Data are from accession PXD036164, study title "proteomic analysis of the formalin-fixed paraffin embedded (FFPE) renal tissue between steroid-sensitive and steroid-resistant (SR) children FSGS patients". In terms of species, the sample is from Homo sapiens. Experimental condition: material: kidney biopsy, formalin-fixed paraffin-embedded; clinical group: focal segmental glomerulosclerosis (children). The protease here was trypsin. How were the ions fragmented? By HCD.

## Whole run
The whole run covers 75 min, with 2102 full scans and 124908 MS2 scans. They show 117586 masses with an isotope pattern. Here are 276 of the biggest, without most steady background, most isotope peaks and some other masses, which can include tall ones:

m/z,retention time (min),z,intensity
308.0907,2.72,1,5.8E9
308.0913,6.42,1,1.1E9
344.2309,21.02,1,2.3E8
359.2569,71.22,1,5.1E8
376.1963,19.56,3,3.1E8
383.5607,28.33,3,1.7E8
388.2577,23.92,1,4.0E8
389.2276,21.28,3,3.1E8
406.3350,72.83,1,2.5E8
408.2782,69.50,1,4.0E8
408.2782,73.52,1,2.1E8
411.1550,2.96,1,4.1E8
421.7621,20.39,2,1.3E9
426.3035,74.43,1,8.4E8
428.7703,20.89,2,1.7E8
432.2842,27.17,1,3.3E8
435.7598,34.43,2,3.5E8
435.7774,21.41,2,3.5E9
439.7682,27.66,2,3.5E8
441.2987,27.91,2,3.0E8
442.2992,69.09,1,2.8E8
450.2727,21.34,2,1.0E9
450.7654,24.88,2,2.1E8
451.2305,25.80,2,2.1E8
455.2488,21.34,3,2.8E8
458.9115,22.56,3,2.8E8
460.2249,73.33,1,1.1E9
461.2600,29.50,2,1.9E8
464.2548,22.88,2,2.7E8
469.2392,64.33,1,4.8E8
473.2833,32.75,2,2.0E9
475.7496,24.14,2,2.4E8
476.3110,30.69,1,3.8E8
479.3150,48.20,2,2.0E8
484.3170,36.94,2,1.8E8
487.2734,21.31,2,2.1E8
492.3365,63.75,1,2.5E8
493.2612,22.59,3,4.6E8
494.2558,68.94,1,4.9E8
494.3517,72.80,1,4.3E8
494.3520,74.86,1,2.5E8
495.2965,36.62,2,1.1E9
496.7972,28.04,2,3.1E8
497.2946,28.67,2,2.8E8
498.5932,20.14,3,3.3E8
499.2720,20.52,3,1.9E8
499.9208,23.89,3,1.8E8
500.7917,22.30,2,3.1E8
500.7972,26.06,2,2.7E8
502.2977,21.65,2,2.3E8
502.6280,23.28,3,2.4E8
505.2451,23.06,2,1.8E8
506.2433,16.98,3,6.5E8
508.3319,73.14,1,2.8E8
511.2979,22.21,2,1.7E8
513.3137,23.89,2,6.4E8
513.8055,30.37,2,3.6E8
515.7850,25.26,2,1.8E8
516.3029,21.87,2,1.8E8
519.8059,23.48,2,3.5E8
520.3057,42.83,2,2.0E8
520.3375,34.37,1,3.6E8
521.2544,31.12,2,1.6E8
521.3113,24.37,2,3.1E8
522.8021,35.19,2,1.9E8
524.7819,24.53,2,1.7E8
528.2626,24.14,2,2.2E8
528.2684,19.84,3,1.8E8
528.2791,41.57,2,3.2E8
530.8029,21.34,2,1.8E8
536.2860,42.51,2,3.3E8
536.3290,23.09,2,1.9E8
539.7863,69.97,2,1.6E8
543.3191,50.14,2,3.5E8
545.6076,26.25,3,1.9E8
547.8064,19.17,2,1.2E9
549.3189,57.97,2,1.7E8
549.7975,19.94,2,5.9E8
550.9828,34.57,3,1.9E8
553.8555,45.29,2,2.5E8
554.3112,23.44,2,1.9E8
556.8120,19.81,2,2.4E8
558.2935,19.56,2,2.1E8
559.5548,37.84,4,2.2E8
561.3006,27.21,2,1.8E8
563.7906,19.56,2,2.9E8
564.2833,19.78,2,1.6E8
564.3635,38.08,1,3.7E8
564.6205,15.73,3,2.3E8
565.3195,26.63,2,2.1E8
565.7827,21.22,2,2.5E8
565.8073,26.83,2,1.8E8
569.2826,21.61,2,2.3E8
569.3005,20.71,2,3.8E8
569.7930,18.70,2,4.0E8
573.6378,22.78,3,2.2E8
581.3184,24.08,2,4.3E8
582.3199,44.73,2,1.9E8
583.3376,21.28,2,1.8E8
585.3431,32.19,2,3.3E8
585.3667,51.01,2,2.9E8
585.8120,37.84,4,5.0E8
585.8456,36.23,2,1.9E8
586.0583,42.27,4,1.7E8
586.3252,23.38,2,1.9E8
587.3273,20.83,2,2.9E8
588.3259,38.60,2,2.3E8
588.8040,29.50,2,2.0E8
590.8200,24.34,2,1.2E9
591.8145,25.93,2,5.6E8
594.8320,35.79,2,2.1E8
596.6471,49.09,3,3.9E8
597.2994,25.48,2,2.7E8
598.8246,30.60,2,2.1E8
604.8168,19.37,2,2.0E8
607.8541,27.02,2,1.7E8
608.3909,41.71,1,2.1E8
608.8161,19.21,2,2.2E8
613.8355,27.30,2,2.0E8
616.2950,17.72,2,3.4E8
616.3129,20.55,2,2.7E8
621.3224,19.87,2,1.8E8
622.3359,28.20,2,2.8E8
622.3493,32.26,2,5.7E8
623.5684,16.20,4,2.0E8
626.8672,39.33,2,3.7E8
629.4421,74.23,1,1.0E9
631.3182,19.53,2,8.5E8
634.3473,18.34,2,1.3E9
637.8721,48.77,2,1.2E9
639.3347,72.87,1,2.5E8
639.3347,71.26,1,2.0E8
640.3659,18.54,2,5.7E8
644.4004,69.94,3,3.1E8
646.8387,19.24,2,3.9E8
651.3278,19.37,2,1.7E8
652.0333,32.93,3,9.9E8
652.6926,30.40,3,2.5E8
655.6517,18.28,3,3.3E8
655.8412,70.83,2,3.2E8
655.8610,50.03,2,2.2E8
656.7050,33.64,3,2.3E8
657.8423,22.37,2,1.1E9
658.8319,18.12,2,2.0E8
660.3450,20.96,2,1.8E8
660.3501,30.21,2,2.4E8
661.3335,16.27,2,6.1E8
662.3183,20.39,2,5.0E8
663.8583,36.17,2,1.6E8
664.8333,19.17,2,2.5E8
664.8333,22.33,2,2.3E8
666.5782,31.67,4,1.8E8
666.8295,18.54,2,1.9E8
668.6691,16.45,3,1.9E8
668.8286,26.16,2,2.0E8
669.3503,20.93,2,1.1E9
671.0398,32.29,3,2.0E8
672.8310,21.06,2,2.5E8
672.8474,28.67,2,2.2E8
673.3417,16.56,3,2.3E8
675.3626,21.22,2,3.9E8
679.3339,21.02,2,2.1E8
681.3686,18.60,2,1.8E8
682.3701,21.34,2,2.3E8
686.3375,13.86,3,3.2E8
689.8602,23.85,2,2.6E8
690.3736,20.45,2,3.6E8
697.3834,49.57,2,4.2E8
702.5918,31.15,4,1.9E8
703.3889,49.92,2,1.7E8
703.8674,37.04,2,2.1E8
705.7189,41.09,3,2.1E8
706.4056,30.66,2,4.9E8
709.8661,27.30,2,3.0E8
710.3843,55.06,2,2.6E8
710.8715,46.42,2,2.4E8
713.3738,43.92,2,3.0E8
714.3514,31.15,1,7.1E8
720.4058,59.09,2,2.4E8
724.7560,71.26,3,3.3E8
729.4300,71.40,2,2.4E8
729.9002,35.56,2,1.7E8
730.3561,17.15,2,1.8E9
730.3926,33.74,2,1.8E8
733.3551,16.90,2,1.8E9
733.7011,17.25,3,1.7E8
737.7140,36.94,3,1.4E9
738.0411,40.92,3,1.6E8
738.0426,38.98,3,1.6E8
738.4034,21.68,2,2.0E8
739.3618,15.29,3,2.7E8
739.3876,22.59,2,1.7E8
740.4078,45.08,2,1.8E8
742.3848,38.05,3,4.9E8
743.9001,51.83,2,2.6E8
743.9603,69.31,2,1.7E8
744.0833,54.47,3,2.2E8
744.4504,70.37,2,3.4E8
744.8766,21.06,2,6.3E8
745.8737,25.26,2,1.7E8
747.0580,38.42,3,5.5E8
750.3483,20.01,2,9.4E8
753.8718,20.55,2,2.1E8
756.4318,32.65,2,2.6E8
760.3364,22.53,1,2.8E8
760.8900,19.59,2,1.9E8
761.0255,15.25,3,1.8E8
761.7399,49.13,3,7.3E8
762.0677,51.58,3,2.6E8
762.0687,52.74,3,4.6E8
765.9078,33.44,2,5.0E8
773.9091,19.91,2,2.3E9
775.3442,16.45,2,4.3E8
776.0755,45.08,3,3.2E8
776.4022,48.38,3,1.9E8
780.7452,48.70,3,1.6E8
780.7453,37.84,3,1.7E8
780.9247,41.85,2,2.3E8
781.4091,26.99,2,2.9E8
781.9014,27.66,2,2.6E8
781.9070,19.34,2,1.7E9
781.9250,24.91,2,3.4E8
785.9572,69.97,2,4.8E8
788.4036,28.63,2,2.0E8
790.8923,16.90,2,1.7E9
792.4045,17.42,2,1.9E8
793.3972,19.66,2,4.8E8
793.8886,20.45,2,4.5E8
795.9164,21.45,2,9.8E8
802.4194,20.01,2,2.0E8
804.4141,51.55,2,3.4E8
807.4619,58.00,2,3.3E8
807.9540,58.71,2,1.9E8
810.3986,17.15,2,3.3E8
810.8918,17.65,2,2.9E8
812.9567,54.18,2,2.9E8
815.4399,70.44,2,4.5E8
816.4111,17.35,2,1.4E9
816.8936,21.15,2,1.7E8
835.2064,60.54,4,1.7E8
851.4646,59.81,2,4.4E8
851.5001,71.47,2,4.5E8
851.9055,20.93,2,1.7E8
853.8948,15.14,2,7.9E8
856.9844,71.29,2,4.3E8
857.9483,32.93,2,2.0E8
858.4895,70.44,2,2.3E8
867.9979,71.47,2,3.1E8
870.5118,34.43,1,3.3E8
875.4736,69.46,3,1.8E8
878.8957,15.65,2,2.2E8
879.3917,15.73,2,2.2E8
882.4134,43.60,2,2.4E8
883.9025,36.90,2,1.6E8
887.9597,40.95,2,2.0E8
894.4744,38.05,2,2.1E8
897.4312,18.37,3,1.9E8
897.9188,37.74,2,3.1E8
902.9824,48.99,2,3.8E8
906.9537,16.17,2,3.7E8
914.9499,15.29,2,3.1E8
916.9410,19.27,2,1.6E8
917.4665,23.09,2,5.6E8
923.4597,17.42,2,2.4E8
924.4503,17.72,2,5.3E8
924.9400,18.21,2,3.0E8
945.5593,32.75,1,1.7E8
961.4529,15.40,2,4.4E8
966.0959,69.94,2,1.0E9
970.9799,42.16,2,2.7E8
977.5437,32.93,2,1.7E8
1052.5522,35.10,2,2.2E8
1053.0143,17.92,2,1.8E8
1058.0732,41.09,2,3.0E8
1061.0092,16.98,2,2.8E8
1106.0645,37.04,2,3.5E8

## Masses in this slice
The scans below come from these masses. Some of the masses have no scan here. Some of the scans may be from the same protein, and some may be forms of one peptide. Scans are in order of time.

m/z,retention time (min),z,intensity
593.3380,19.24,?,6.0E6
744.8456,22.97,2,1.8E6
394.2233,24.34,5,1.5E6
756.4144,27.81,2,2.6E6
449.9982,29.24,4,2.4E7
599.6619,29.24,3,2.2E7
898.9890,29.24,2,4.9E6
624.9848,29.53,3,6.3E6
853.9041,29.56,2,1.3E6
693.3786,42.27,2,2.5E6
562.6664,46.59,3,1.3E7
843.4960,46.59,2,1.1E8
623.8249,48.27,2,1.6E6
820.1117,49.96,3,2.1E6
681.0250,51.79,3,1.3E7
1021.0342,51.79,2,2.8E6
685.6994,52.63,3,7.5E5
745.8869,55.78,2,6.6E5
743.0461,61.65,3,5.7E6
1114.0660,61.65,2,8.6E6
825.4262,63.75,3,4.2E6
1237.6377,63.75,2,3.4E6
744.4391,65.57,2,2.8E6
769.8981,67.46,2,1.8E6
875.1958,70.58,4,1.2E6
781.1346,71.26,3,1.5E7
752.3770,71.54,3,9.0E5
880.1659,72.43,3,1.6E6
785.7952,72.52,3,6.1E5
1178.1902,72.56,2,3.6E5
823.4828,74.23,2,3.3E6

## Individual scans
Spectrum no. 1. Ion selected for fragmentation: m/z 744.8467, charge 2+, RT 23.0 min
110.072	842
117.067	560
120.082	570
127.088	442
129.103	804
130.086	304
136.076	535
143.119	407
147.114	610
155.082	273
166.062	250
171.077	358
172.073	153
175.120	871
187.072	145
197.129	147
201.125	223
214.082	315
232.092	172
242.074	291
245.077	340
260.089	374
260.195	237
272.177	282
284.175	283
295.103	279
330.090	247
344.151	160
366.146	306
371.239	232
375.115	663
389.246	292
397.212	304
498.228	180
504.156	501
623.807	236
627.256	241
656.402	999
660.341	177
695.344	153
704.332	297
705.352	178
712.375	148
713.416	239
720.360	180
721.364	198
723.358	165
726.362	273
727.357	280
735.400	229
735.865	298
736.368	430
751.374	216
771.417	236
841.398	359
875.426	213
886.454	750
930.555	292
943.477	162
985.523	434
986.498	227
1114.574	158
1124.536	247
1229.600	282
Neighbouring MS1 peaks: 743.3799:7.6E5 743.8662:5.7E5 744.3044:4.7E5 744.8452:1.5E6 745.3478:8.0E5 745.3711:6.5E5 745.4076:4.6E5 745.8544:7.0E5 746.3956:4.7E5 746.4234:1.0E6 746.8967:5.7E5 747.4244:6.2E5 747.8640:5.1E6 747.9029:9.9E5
Likeliest peptide: [+57.0215]-SDDEVDDPAVELK
Match confidence: moderate
Peak labels:
y6	656.402
y1-H2O	129.103
y8	886.454
b3	375.115
y1	147.114
a1	117.067
b4	504.156
y9	985.523
b2	260.089
PAVE internal	397.212
y1-NH3	130.086
y3	389.246
b2-H2O	242.074
y11	1229.600
y2	260.195
y7	771.417
a2	232.092
y10	1114.574

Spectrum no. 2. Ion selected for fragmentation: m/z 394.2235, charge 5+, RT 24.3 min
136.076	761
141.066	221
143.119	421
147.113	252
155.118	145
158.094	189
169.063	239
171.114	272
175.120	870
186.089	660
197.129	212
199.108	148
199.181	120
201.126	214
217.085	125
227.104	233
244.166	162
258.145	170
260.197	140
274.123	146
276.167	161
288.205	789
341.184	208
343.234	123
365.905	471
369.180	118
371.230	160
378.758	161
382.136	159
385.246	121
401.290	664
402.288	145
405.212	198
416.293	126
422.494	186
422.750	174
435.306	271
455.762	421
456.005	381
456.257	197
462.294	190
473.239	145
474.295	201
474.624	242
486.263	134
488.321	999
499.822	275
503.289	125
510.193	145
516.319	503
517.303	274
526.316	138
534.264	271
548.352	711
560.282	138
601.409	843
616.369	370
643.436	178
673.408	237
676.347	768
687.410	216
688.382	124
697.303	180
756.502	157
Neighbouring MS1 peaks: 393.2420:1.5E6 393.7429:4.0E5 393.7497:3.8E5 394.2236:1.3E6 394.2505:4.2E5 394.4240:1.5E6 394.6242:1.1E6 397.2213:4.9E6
Likeliest peptide: FDEHQSKPEILNLVK[+14.0157]R
Match confidence: very low
Peak labels:
y1	175.120
y9²⁺	548.352
y9³⁺	365.905
y8²⁺	499.822
y7²⁺	435.306
y1-NH3	158.094
y5	643.436
y6²⁺	378.758
y6	756.502
y3	416.293

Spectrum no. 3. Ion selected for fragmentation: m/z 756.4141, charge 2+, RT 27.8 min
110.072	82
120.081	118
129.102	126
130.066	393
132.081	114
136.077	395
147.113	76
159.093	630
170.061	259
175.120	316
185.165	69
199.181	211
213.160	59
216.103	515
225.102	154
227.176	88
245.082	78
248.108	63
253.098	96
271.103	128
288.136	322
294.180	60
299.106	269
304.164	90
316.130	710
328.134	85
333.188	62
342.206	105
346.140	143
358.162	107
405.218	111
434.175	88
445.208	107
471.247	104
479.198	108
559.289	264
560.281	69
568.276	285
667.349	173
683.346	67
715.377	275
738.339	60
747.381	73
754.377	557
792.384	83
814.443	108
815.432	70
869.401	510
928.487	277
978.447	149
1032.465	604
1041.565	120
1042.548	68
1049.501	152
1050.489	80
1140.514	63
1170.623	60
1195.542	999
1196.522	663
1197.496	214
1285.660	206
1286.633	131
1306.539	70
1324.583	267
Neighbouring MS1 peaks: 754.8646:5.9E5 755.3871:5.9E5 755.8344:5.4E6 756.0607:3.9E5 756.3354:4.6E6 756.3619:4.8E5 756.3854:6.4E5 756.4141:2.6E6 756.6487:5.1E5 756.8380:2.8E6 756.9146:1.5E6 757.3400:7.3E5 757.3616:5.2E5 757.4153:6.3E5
Likeliest peptide: IIDELNVK[+27.9949]PEGTR
Match confidence: high
Peak labels:
y1	175.120
y8	928.487
y6	715.377
y5	559.289
a2	199.181
y11	1285.660
y9	1041.565
y7	814.443
y4-NH3	445.208
b3	342.206
b4	471.247
b2	227.176
y3	333.188
y10	1170.623

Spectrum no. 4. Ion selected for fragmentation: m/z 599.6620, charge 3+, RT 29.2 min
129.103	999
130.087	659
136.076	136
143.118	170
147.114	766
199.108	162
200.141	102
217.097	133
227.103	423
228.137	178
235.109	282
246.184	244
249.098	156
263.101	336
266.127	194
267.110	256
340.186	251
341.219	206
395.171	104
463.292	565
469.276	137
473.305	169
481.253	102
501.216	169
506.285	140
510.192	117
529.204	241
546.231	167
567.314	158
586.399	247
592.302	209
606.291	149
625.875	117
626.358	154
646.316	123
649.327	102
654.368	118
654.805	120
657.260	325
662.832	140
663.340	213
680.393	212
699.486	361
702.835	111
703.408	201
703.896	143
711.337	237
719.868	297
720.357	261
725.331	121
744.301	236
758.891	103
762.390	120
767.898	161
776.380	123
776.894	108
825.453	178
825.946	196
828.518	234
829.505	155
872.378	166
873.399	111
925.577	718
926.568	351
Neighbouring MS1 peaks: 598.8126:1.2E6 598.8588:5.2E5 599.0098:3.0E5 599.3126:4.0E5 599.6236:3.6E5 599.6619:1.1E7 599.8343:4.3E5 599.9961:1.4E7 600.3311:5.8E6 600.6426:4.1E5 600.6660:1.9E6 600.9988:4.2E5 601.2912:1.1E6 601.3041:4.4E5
Likeliest peptide: FDEHQSKPEILNLVK
Match confidence: very high
Peak labels:
y1-H2O	129.103
y1	147.114
y8	925.577
y1-NH3	130.087
y8²⁺	463.292
PE internal	227.103
y6	699.486
b2	263.101
b5	657.260
a2	235.109
EH internal	267.110
PEI internal	340.186
y5	586.399
y2	246.184
b4	529.204
b12-NH3²⁺	711.337
b6	744.301
y7	828.518
ILN internal	341.219
y12²⁺	703.408
HQ internal	266.127
LN internal	228.137
y14²⁺	825.453
y4	473.305
b7	872.378
PE-CO internal	199.108
PEILN internal	567.314
EH-H2O internal	249.098
y11-NH3²⁺	626.358
b10²⁺	606.291
b11²⁺	662.832
y12³⁺	469.276
b13²⁺	776.380
y11-H2O²⁺	625.875
EHQ internal	395.171
LN-CO internal	200.141
HQSK internal	481.253

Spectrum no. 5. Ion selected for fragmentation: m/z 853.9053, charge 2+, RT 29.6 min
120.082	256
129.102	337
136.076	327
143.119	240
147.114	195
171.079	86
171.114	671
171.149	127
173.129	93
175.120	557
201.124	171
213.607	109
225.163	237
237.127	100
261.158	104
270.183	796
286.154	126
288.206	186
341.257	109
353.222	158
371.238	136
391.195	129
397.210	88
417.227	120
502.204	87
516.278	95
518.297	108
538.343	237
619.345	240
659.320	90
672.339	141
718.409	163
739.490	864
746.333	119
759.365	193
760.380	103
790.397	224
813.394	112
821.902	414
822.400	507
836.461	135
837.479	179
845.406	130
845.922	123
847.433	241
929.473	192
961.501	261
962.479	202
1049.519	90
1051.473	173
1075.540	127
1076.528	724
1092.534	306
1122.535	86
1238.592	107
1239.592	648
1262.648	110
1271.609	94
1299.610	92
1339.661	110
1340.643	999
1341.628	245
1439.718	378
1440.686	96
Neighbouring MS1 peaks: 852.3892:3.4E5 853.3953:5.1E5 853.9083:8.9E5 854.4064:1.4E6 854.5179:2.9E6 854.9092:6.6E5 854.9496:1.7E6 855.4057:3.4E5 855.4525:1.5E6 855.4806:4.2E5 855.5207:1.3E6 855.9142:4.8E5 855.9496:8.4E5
Likeliest peptide: [+27.9949]-TRPEFYLNSYM[+15.9949]NK
Match confidence: very low
Could also be: T[+27.9949]RPEFYLNSYM[+15.9949]NK (very low)
Peak labels (first sequence):
precursor-CH4SO²⁺ 13C	822.400
precursor-CH4SO²⁺	821.902
y1-H2O	129.102
imm. Y	136.076
imm. F	120.082
y1	147.114
b2	286.154
y2	261.158
a10	1271.609
b10	1299.610
b5	659.320
b8	1049.519

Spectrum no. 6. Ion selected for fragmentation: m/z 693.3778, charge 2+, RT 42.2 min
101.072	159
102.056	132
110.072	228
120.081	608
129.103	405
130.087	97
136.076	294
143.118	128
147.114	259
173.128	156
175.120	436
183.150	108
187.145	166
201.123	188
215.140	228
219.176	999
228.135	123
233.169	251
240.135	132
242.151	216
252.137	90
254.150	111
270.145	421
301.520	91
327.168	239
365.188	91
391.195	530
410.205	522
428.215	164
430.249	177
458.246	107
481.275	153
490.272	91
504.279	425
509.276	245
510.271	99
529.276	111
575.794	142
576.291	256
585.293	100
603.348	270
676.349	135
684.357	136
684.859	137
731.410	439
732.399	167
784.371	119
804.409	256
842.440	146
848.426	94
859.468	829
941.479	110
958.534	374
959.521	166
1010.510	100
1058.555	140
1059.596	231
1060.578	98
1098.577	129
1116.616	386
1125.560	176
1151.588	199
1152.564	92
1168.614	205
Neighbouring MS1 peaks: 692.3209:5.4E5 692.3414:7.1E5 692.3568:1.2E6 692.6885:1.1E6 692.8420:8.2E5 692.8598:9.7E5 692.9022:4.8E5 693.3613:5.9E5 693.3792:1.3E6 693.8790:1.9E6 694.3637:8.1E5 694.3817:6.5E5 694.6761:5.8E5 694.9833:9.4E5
Likeliest peptide: [+27.9949]-QLGTVQQVISER
Match confidence: high
Peak labels:
y7	859.468
y3	391.195
b4-H2O	410.205
y6	731.410
y1	175.120
y4	504.279
b2	270.145
y10	1116.616
y8	958.534
y5	603.348
b5-H2O	509.276
b3	327.168
a2	242.151
TV internal	201.123
b4	428.215
imm. Q	101.072
TV-CO internal	173.128
y7-NH3	842.440
precursor-NH3²⁺	684.859
imm. E	102.056
VQ internal	228.135
b2-H2O	252.137

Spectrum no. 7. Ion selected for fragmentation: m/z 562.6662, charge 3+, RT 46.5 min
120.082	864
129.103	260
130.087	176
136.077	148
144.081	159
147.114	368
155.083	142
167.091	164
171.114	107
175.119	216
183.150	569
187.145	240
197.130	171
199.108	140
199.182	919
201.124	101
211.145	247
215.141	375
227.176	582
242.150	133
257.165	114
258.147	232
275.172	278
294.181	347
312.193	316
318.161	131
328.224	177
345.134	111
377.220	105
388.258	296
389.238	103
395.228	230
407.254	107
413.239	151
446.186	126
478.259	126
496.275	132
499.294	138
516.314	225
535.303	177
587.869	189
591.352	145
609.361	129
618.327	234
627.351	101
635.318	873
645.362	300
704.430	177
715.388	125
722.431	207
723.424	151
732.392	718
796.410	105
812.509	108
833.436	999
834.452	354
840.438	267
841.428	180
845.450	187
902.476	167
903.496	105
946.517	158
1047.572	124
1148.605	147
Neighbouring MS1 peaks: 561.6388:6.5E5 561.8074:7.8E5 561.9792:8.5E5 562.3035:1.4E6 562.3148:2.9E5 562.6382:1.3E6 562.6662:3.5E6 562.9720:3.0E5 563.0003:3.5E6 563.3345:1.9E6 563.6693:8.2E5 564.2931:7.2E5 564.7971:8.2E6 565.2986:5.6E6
Likeliest peptide: LLTPITTLTSEQIQK
Match confidence: very high
Peak labels:
y7	833.436
a2	199.182
y6	732.392
b2	227.176
y1	147.114
LTP-H2O internal	294.181
LTP internal	312.193
y5	645.362
y3	388.258
y2	275.172
y1-H2O	129.103
y2-NH3	258.147
y4	516.314
b3	328.224
y1-NH3	130.087
y8	946.517
TPIT internal	413.239
y10	1148.605
y4-NH3	499.294
TSEQ internal	446.186
y9	1047.572
y5-H2O	627.351

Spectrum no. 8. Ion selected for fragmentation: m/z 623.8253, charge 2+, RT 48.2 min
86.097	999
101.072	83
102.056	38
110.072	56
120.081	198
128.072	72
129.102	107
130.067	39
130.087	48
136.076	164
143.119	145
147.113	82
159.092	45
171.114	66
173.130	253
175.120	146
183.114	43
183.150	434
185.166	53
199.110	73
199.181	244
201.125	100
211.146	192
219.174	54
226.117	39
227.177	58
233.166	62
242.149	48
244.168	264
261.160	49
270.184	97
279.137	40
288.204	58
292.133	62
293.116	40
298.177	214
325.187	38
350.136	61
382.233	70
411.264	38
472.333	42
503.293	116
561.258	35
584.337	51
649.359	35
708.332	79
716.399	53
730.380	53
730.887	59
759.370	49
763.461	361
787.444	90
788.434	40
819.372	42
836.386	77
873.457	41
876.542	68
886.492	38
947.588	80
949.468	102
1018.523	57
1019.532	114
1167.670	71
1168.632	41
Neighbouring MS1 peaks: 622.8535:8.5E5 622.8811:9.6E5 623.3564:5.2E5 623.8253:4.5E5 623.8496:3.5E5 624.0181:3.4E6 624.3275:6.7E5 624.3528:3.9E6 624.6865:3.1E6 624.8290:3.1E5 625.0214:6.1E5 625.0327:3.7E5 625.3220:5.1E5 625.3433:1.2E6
Likeliest peptide: [+27.9949]-VAVIQFSDDPK
Match confidence: high
Peak labels:
imm. L/I	86.097
y2	244.168
b3	298.177
imm. F	120.081
y1-H2O	129.102
y8	949.468
a3	270.184
imm. Q	101.072
y1	147.113
y6	708.332
y7	836.386
b2	199.110
b1	128.072
a2	171.114
FSD internal	350.136
y1-NH3	130.087
b4	411.264
y5	561.258

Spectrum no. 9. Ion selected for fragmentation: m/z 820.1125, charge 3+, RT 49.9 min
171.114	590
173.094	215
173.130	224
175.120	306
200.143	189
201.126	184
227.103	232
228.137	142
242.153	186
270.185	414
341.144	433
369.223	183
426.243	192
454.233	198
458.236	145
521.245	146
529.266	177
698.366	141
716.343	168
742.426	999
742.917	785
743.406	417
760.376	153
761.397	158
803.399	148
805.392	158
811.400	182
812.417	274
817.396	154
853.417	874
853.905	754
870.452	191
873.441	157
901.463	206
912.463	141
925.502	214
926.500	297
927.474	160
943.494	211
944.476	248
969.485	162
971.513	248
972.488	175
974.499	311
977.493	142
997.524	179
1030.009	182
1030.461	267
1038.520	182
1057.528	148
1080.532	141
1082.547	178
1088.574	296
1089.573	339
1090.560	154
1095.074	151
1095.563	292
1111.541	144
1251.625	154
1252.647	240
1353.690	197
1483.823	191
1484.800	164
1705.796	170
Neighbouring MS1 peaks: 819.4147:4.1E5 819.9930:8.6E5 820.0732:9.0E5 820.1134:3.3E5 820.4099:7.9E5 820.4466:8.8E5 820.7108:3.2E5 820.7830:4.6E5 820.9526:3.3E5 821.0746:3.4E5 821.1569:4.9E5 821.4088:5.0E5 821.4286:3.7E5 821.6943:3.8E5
Likeliest peptide: VAVIQFSDDPK[+14.0157]VEFLLNAHSSK
Match confidence: very low
Could also be: VAVIQFSDDPKVE[+14.0157]FLLNAHSSK (very low)
Peak labels (first sequence):
y13²⁺	742.426
b2	171.114
b3	270.185
y17²⁺	974.499
y8-H2O²⁺	426.243
y13	1483.823
y18²⁺	1038.520
y18-NH3²⁺	1030.009
y5	529.266
y19²⁺	1095.074
y4	458.236

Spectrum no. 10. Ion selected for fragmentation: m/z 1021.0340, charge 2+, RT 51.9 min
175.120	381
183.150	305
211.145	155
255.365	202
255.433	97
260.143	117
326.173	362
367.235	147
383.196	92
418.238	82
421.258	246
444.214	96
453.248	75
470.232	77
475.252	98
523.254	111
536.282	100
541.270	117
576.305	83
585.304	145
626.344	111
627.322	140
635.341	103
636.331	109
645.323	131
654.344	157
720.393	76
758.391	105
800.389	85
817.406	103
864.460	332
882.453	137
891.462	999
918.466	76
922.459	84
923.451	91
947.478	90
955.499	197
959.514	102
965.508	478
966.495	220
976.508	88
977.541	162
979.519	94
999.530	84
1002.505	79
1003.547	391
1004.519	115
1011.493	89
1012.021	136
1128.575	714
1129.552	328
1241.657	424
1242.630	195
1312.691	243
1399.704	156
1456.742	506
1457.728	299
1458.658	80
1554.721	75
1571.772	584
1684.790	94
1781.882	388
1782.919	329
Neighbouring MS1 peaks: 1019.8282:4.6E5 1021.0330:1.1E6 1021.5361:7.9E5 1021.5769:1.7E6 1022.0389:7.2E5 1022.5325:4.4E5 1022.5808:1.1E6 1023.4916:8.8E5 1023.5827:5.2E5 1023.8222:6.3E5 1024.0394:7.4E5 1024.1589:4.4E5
Likeliest peptide: MKPLDGSALYTGSALDFVR
Match confidence: very high
Peak labels:
y17²⁺	891.462
y10	1128.575
y15	1571.772
y14	1456.742
y9	965.508
y11	1241.657
y17	1781.882
y1	175.120
PLD internal	326.173
y8	864.460
PL-CO internal	183.150
y3	421.258
y12	1312.691
y18²⁺	955.499
y13	1399.704
PL internal	211.145
b5	585.304
y17-H2O²⁺	882.453
precursor-H2O²⁺	1012.021
b2	260.143
y4	536.282
LDFV internal	475.252
PLDG internal	383.196
y9-H2O	947.478
b8	800.389
y6	720.393
b4-NH3	453.248
y15-NH3	1554.721

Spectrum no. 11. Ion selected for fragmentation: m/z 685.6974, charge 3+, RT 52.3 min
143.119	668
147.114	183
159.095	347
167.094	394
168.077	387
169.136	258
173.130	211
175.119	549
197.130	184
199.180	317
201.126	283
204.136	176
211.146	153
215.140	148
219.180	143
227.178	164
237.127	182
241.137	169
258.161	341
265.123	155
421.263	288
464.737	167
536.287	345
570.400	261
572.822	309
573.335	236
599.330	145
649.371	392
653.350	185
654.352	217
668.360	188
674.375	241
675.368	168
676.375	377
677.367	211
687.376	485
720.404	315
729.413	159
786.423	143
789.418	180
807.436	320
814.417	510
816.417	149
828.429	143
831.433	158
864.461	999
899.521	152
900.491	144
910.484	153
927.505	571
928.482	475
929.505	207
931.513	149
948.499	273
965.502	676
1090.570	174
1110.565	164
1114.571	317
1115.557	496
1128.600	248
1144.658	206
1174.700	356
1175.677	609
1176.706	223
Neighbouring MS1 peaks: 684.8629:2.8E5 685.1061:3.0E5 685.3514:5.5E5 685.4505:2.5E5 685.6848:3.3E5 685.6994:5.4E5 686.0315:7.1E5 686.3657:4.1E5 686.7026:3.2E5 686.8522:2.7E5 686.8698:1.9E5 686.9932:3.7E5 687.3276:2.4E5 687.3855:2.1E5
Against scan 10, the neutral mass is about 14.02 Da heavier. Recurring here: that scan's y1, y3, y4, y6, y8 and y9. Moved by the same mass: scan 10's b5 to 599.330, b8 to 814.417.
Likeliest peptide: MK[+14.0157]PLDGSALYTGSALDFVR
Match confidence: moderate
Could also be: MKPLD[+14.0157]GSALYTGSALDFVR (very low)
Peak labels (first sequence):
y8	864.461
y9	965.502
b9	927.505
y1	175.119
b8	814.417
y5	649.371
y4	536.287
y7	807.436
y6	720.404
y3	421.263
y9-NH3	948.499
y7-H2O	789.418
b10	1090.570
y10-H2O	1110.565
b9-NH3	910.484
b5	599.330
a8	786.423

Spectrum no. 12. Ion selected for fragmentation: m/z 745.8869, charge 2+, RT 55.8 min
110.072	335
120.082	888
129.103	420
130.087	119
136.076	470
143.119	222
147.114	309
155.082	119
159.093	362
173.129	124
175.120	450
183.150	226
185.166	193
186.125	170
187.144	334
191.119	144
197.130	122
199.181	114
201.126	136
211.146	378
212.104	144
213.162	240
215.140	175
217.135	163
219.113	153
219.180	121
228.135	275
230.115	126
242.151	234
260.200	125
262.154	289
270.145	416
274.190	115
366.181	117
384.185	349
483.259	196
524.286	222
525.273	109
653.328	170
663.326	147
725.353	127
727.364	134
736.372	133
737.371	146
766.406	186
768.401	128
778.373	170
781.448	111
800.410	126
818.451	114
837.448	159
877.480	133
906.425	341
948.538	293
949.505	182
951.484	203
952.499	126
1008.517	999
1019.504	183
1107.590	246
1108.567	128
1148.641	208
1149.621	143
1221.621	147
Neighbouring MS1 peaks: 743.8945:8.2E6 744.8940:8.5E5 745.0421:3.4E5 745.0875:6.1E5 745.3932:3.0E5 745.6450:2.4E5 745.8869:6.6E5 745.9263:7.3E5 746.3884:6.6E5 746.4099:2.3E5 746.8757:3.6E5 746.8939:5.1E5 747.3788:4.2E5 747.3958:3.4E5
Likeliest peptide: [+27.9949]-QINVGNALEYVSR
Match confidence: high
Peak labels:
y9	1008.517
imm. Y	136.076
y1	175.120
b2	270.145
b3	384.185
y2	262.154
y10	1107.590
a2	242.151
y4	524.286
y8	951.484
b4	483.259
y6	766.406
y5	653.328
y7	837.448
y11	1221.621
precursor-NH3²⁺	737.371
b7	725.353
b3-H2O	366.181

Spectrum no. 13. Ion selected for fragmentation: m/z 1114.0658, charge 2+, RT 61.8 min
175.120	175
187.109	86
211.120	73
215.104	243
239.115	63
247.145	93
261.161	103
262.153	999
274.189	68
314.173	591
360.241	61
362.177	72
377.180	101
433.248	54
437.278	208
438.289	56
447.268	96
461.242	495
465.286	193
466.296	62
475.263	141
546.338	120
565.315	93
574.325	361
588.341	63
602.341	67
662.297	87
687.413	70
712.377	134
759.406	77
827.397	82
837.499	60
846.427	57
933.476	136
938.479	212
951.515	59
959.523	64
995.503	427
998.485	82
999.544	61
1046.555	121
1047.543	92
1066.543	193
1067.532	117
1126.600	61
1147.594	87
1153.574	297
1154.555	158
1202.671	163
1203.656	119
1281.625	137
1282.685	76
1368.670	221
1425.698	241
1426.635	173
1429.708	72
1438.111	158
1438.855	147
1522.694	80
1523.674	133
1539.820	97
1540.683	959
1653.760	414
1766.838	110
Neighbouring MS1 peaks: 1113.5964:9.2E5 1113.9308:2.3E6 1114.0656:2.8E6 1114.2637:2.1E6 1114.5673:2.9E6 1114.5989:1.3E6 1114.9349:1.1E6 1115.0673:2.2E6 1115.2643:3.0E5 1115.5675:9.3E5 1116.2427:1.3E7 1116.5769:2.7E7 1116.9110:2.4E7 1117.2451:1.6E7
Likeliest peptide: DVVFLIDGSQSAGPEFQYVR
Match confidence: very high
Peak labels:
y14	1540.683
b3	314.173
b4	461.242
y8	995.503
y15	1653.760
b5	574.325
y10	1153.574
b2	215.104
y13	1425.698
y12	1368.670
y7	938.479
y9	1066.543
y1	175.120
y11	1281.625
y5	712.377
y14-NH3	1523.674
y16	1766.838
FL internal	261.161
VF internal	247.145
y4	565.315
y19-H2O²⁺	1047.543
a2	187.109
y18-NH3²⁺	998.485
y15²⁺	827.397
y14-H2O	1522.694
b6	687.413
y2	274.189
a4	433.248

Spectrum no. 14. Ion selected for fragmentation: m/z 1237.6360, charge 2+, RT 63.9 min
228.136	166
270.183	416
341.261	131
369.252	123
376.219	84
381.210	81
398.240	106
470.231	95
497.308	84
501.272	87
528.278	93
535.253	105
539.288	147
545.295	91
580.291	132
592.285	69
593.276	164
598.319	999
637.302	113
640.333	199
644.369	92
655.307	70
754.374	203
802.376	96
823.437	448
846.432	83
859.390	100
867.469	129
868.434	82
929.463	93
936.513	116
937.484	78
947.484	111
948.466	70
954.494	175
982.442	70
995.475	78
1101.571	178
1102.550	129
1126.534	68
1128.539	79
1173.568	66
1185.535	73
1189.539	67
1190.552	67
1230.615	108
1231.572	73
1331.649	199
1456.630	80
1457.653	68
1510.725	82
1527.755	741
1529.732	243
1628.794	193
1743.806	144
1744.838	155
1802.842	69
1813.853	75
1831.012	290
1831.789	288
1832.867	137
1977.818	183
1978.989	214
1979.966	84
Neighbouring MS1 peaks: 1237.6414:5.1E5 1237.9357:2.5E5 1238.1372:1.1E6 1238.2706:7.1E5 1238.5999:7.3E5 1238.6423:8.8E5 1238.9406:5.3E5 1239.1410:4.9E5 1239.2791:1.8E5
Likeliest peptide: VGLVQFSDTPVTEFSLNTYQTK
Match confidence: very high
Peak labels:
y13	1527.755
b3	270.183
y6	754.374
y11	1331.649
y5	640.333
y14	1628.794
y9	1101.571
y8	954.494
y4	539.288
y7	867.469
b4	369.252
b9	947.484
y10	1230.615
GLVQ internal	398.240
b9-H2O	929.463
b6	644.369
b5	497.308
y3	376.219
b8	846.432
y13-NH3	1510.725
y16-NH3	1813.853

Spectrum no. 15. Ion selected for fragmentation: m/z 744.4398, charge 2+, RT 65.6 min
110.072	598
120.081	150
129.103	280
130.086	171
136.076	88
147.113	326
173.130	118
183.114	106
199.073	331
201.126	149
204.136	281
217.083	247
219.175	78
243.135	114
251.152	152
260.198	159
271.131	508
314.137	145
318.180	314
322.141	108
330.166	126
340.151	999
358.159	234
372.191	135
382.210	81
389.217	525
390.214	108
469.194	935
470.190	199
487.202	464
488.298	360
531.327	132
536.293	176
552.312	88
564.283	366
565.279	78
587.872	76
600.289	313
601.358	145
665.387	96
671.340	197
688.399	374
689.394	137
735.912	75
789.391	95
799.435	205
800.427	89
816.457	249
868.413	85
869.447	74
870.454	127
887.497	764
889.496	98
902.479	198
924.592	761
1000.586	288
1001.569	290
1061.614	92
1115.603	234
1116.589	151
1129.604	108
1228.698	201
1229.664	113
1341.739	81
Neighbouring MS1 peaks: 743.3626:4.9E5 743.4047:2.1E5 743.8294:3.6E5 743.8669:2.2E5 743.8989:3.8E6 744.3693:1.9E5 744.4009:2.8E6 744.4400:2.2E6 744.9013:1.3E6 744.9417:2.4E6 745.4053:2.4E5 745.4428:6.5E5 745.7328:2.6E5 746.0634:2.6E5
Likeliest peptide: [+27.9949]-IGDLHPQIVNLLK
Match confidence: moderate
Peak labels:
y8	924.592
imm. H	110.072
b5	564.283
y1	147.113
y1-H2O	129.103
b10	1115.603
b8	902.479
y1-NH3	130.086
y2	260.198
b3	314.137
y9²⁺	531.327
y12-NH3²⁺	665.387
b7	789.391
y10²⁺	587.872

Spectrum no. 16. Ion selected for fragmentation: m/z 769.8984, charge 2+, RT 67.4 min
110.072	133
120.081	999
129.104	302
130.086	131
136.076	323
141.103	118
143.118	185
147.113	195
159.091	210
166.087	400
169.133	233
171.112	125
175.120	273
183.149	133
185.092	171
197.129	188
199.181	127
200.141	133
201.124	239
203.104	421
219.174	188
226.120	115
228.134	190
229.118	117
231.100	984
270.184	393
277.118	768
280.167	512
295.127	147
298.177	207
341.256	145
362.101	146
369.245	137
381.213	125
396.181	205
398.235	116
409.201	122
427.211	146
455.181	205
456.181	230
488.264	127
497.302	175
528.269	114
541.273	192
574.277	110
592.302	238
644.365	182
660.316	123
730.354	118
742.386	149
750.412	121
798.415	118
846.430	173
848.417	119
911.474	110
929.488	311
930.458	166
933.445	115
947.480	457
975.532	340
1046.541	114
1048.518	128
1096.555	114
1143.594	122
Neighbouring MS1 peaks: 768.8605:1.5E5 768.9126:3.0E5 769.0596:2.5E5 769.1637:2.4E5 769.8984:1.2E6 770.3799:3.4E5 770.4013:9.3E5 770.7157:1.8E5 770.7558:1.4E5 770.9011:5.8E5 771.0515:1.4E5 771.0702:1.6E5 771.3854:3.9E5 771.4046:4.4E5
Compared with scan 14, the neutral mass is about 935.48 Da lighter. The peaks in common include scan 14's b3, b4, b5, b6, b8 and b9. Shifted by that mass: scan 14's y11 to 396.181 (y3 here).
Likeliest peptide: VGLVQFSDTPVTEF
Match confidence: very high
Peak labels:
imm. F	120.081
y2-H2O	277.118
b9	947.480
y1	166.087
b3	270.184
b9-H2O	929.488
a2	129.104
y5	592.302
y3	396.181
b6	644.365
b5	497.302
b8	846.430
b9-NH3	930.458
y2	295.127
b4	369.245
b11	1143.594
GLVQ internal	398.235
y5-H2O	574.277

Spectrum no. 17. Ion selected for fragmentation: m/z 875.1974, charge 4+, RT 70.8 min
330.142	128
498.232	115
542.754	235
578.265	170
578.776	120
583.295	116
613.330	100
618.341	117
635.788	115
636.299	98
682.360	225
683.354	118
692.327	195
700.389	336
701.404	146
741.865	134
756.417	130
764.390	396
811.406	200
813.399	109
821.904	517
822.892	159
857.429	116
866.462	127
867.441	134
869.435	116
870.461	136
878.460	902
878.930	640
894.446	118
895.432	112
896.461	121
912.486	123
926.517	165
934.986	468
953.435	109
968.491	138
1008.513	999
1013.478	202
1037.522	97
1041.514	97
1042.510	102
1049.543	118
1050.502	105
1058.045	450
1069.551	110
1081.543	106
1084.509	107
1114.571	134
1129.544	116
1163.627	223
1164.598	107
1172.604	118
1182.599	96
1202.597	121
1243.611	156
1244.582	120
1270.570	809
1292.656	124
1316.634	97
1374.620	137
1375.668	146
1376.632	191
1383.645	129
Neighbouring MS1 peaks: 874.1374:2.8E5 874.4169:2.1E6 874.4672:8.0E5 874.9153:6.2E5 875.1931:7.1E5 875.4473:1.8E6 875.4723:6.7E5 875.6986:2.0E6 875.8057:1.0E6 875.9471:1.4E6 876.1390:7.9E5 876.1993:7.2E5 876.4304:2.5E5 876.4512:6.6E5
Likeliest peptide: [+57.0215]-YPPPAVESDAADIVFLIDSSEGVRPDGFAHIR
Match confidence: very low
Peak labels:
y18²⁺	1008.513
b12	1270.570
y15²⁺	821.904
y17²⁺	934.986
y19²⁺	1058.045
y14²⁺	764.390
y6	700.389
b6	682.360
b7	811.406
y24³⁺	867.441
b13	1383.645
y8	912.486
y25³⁺	896.461
y6-NH3	683.354
y8-H2O	894.446
y19-NH3²⁺	1049.543
y16-H2O²⁺	869.435
b5	583.295
y8-NH3	895.432
y15-NH3²⁺	813.399
b10	1084.509

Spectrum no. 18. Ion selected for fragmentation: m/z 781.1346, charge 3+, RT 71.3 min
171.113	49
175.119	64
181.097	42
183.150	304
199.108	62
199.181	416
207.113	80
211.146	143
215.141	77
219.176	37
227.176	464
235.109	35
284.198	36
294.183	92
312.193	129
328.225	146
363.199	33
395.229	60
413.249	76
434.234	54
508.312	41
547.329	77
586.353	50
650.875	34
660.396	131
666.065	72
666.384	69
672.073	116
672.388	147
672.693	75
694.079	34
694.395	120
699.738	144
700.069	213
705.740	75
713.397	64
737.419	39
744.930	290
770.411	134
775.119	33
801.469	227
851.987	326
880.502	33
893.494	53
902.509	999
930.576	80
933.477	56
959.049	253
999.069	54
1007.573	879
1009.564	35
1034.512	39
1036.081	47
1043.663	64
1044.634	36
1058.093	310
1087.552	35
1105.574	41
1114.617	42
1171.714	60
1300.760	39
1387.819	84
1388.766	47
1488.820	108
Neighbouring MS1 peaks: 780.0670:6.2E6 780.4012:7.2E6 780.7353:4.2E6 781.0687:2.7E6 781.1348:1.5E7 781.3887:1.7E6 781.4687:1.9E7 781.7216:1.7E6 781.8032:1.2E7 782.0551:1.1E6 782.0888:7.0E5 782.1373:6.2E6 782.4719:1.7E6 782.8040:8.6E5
Against scan 7, this peptide measures about 655.41 Da heavier. Recurring here: scan 7's b2 and b3. Shifted by that mass: that scan's y2 to 930.576 (y8 here), y3 to 1043.663 (y9 here), y4 to 1171.714 (y10 here), y5 to 1300.760 (y11 here), y7 to 1488.820 (y13 here).
Likeliest peptide: LLTPITTLTSEQIQK[+14.0157]LLASTR
Match confidence: high
Peak labels:
y16²⁺	902.509
y18²⁺	1007.573
b2	227.176
a2	199.181
y15²⁺	851.987
y19²⁺	1058.093
PI-CO internal	183.150
y13²⁺	744.930
y17²⁺	959.049
y14²⁺	801.469
b3	328.225
PI internal	211.146
y6	660.396
LTP internal	312.193
y12²⁺	694.395
y13	1488.820
LTP-H2O internal	294.183
y8	930.576
y5	547.329
y19³⁺	705.740
y1	175.119
y9	1043.663
TP internal	199.108
y10	1171.714
y18-NH3²⁺	999.069
y4	434.234
y16-H2O²⁺	893.494
y10²⁺	586.353
TP-CO internal	171.113
TP-H2O internal	181.097
y11	1300.760
y11²⁺	650.875
y3	363.199
precursor-H2O³⁺	775.119

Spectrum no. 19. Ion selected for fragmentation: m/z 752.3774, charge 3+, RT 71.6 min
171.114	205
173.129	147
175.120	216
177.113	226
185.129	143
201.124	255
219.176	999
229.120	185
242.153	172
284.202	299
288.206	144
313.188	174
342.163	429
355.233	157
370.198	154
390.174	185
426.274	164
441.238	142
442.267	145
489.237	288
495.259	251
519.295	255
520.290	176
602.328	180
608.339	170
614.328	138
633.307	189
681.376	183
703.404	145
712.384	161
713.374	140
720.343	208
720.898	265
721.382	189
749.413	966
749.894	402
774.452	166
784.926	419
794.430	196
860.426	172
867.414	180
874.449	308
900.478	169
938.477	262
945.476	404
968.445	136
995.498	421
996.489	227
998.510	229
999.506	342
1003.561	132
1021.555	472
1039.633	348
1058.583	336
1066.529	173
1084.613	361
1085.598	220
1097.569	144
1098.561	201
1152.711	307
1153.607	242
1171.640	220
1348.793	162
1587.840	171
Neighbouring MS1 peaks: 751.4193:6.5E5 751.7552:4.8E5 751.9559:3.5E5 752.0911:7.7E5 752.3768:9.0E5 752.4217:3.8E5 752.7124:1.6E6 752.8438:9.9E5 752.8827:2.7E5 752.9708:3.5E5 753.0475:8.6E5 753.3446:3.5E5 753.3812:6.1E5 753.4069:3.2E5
Likeliest peptide: [+27.9949]-DVVFLIDGSQSAGPEFQYVR
Match confidence: very low
Peak labels:
b3	342.163
y8	995.498
b4	489.237
y7	938.477
y18-NH3²⁺	998.510
y1	175.120
b5	602.328
y9	1066.529
y5	712.384

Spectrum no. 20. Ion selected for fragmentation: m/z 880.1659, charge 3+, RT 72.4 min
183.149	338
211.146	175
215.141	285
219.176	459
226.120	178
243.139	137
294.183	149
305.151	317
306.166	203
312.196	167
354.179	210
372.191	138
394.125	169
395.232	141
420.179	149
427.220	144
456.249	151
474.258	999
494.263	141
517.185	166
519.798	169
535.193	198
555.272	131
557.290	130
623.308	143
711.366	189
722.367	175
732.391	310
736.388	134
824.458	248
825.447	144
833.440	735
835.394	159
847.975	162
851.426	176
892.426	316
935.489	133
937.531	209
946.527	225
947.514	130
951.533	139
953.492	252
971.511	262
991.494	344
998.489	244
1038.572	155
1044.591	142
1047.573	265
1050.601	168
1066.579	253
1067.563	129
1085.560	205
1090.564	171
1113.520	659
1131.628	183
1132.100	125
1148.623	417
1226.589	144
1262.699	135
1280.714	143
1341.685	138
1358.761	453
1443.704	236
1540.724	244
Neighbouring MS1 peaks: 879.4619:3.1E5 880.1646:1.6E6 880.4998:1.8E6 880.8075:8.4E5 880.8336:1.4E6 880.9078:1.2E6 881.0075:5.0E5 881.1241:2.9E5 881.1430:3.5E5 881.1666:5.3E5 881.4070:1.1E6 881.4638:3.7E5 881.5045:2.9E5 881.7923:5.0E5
Likeliest peptide: ELPSLEQK[+27.9949]LLTPITTLTSEQIQK
Match confidence: very low
Peak labels:
y7	833.440
y12	1358.761
y10	1148.623
y6	732.391
a2	215.141
y9	1047.573
b9	1066.579
b8	953.492
y8	946.527
PSLEQK[+27.9949] internal	711.366
a3	312.196
b4	427.220
b11	1280.714
b11-H2O	1262.699
b8-H2O	935.489

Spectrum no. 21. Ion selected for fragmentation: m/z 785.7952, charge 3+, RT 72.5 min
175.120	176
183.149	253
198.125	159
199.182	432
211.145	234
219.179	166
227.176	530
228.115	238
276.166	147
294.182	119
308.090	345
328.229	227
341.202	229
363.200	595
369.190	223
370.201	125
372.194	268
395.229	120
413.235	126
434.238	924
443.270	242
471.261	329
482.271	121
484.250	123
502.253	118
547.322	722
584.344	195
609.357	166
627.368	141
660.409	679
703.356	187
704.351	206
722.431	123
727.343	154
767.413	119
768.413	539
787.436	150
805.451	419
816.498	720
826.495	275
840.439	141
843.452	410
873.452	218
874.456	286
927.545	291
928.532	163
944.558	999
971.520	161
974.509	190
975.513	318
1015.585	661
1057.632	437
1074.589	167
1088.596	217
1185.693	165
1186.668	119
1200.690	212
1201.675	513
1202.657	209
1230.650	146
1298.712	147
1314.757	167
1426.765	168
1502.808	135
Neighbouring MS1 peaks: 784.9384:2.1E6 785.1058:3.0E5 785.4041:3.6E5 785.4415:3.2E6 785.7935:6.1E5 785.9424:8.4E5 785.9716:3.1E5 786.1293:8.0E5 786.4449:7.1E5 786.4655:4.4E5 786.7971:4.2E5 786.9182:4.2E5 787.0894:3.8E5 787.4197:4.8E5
Relative to scan 18, the neutral mass is about 13.98 Da heavier. Shared peaks include scan 18's b2, b3, y1, y3, y4, y5 and y6. Moved by the same mass: scan 18's y8 to 944.558, y9 to 1057.632, y10 to 1185.693, y11 to 1314.757, y13 to 1502.808.
Likeliest peptide: LLTPITTLTSEQIQK[+27.9949]LLASTR
Match confidence: high
Peak labels:
y8	944.558
y4	434.238
y5	547.322
y7	816.498
y6	660.409
y3	363.200
b2	227.176
y9	1057.632
a2	199.182
PI-CO internal	183.149
PI internal	211.145
b3	328.229
y10-H2O²⁺	584.344
y1	175.120
y11	1314.757
y10	1185.693
b12	1298.712
y2	276.166
y13	1502.808
b7-H2O	722.431

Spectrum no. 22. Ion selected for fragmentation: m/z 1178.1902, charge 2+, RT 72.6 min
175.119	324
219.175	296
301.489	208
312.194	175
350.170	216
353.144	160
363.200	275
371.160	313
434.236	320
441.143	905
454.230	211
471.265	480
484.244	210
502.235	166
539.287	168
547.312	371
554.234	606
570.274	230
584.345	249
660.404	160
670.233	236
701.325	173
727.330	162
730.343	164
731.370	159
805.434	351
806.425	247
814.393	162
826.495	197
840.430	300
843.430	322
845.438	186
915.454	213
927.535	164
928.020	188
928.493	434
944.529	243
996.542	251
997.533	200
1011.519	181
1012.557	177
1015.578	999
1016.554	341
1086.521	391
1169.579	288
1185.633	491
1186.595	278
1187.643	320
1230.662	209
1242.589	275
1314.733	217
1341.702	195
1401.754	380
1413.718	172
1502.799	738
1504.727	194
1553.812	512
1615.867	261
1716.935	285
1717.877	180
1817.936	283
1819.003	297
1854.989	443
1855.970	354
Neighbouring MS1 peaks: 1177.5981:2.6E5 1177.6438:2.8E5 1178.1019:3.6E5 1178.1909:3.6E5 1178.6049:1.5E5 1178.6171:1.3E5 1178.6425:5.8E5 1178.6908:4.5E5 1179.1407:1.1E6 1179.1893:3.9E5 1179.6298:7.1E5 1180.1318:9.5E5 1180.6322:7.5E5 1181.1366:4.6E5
Likeliest peptide: LLTPITTLTSEQIQK[+27.9949]LLASTR
Match confidence: very low
Peak labels:
y13	1502.799
y12	1401.754
y5	547.312
y1	175.119
y4	434.236
y15	1716.935
y3	363.200
y10-H2O²⁺	584.345
y11	1314.733
y8-NH3	927.535
y6	660.404

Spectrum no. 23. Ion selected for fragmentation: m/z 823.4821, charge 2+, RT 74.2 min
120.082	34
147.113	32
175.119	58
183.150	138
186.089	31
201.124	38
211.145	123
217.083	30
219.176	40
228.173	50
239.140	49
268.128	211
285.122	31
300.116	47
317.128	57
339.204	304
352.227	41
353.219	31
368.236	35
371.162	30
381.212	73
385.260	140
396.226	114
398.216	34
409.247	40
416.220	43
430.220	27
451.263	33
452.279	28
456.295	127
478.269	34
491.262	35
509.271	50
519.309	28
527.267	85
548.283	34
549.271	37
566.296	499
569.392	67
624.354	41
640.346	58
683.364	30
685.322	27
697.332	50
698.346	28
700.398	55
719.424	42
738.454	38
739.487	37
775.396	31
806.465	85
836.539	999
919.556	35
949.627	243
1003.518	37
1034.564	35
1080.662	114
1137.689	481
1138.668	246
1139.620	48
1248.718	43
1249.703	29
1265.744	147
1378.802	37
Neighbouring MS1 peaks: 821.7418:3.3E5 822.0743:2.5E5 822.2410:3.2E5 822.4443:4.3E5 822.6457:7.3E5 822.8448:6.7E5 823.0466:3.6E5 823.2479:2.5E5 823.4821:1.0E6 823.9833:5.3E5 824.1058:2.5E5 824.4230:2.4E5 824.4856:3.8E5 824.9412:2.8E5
Likeliest peptide: [+27.9949]-AAPLQGMLPGLLAPLR
Match confidence: high
Peak labels:
y8	836.539
b6	566.296
y11	1137.689
PLQ internal	339.204
y9	949.627
b3	268.128
y12	1265.744
y3	385.260
PL-CO internal	183.150
y4	456.295
PL internal	211.145
y10	1080.662
PLQG internal	396.226
PLQGM internal	527.267
b4	381.212
y1	175.119
QGM internal	317.128
b5	509.271
b7	697.332
y12-NH3	1248.718
y14²⁺	738.454
b6-NH3	549.271
y13	1378.802
y7	739.487
y3-NH3	368.236
b5-H2O	491.262
b6-H2O	548.283
a4	353.219
QG internal	186.089

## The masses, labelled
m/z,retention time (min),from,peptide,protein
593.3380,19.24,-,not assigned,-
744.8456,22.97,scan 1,[+57.0215]-SDDEVDDPAVELK (uncertain),"COL6A3, if the peptide is right"
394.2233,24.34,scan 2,FDEHQSKPEILNLVK[+14.0157]R (only a guess),"COL6A3, if the peptide is right"
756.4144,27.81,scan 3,IIDELNVK[+27.9949]PEGTR,COL6A3
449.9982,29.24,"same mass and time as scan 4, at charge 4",FDEHQSKPEILNLVK,COL6A3
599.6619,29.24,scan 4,FDEHQSKPEILNLVK,COL6A3
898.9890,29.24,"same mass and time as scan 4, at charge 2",FDEHQSKPEILNLVK,COL6A3
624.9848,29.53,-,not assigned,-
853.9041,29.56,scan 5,[+27.9949]-TRPEFYLNSYM[+15.9949]NK (only a guess),"COL6A3, if the peptide is right"
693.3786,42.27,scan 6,[+27.9949]-QLGTVQQVISER,COL6A3
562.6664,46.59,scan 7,LLTPITTLTSEQIQK,COL6A3
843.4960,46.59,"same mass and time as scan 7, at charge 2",LLTPITTLTSEQIQK,COL6A3
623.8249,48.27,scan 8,[+27.9949]-VAVIQFSDDPK,COL6A3
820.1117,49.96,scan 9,VAVIQFSDDPK[+14.0157]VEFLLNAHSSK (only a guess),"COL6A3, if the peptide is right"
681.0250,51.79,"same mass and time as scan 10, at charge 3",MKPLDGSALYTGSALDFVR,COL6A3
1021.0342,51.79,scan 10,MKPLDGSALYTGSALDFVR,COL6A3
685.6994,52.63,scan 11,MK[+14.0157]PLDGSALYTGSALDFVR (site uncertain),COL6A3
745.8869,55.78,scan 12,[+27.9949]-QINVGNALEYVSR,COL6A3
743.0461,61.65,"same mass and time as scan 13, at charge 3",DVVFLIDGSQSAGPEFQYVR,COL6A3
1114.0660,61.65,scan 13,DVVFLIDGSQSAGPEFQYVR,COL6A3
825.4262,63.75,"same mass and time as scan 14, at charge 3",VGLVQFSDTPVTEFSLNTYQTK,COL6A3
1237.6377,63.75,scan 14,VGLVQFSDTPVTEFSLNTYQTK,COL6A3
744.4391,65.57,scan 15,[+27.9949]-IGDLHPQIVNLLK (uncertain),"COL6A3, if the peptide is right"
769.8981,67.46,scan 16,VGLVQFSDTPVTEF,COL6A3
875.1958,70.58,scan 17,[+57.0215]-YPPPAVESDAADIVFLIDSSEGVRPDGFAHIR (only a guess),"COL6A3, if the peptide is right"
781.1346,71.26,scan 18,LLTPITTLTSEQIQK[+14.0157]LLASTR,COL6A3
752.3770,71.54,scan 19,[+27.9949]-DVVFLIDGSQSAGPEFQYVR (only a guess),"COL6A3, if the peptide is right"
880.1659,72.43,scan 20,ELPSLEQK[+27.9949]LLTPITTLTSEQIQK (only a guess),"COL6A3, if the peptide is right"
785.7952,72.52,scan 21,LLTPITTLTSEQIQK[+27.9949]LLASTR,COL6A3
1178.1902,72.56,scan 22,LLTPITTLTSEQIQK[+27.9949]LLASTR (only a guess),"COL6A3, if the peptide is right"
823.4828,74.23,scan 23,[+27.9949]-AAPLQGMLPGLLAPLR,COL6A3

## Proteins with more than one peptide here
- Scans 3, 4, 6, 7, 8, 10, 11, 12, 13, 14, 16, 18, 21 and 23: 12 peptides of Collagen alpha-3(VI) chain (COL6A3, P12111). These scans cover residues 515-533, 610-625, 678-699, 862-874, 890-904, 1193-1204, 1233-1252, 1271-1281, 1309-1321 and 1404-1424 of its 3177 residues. Scans 1, 2, 5, 9, 15, 17, 19, 20 and 22 may belong here too.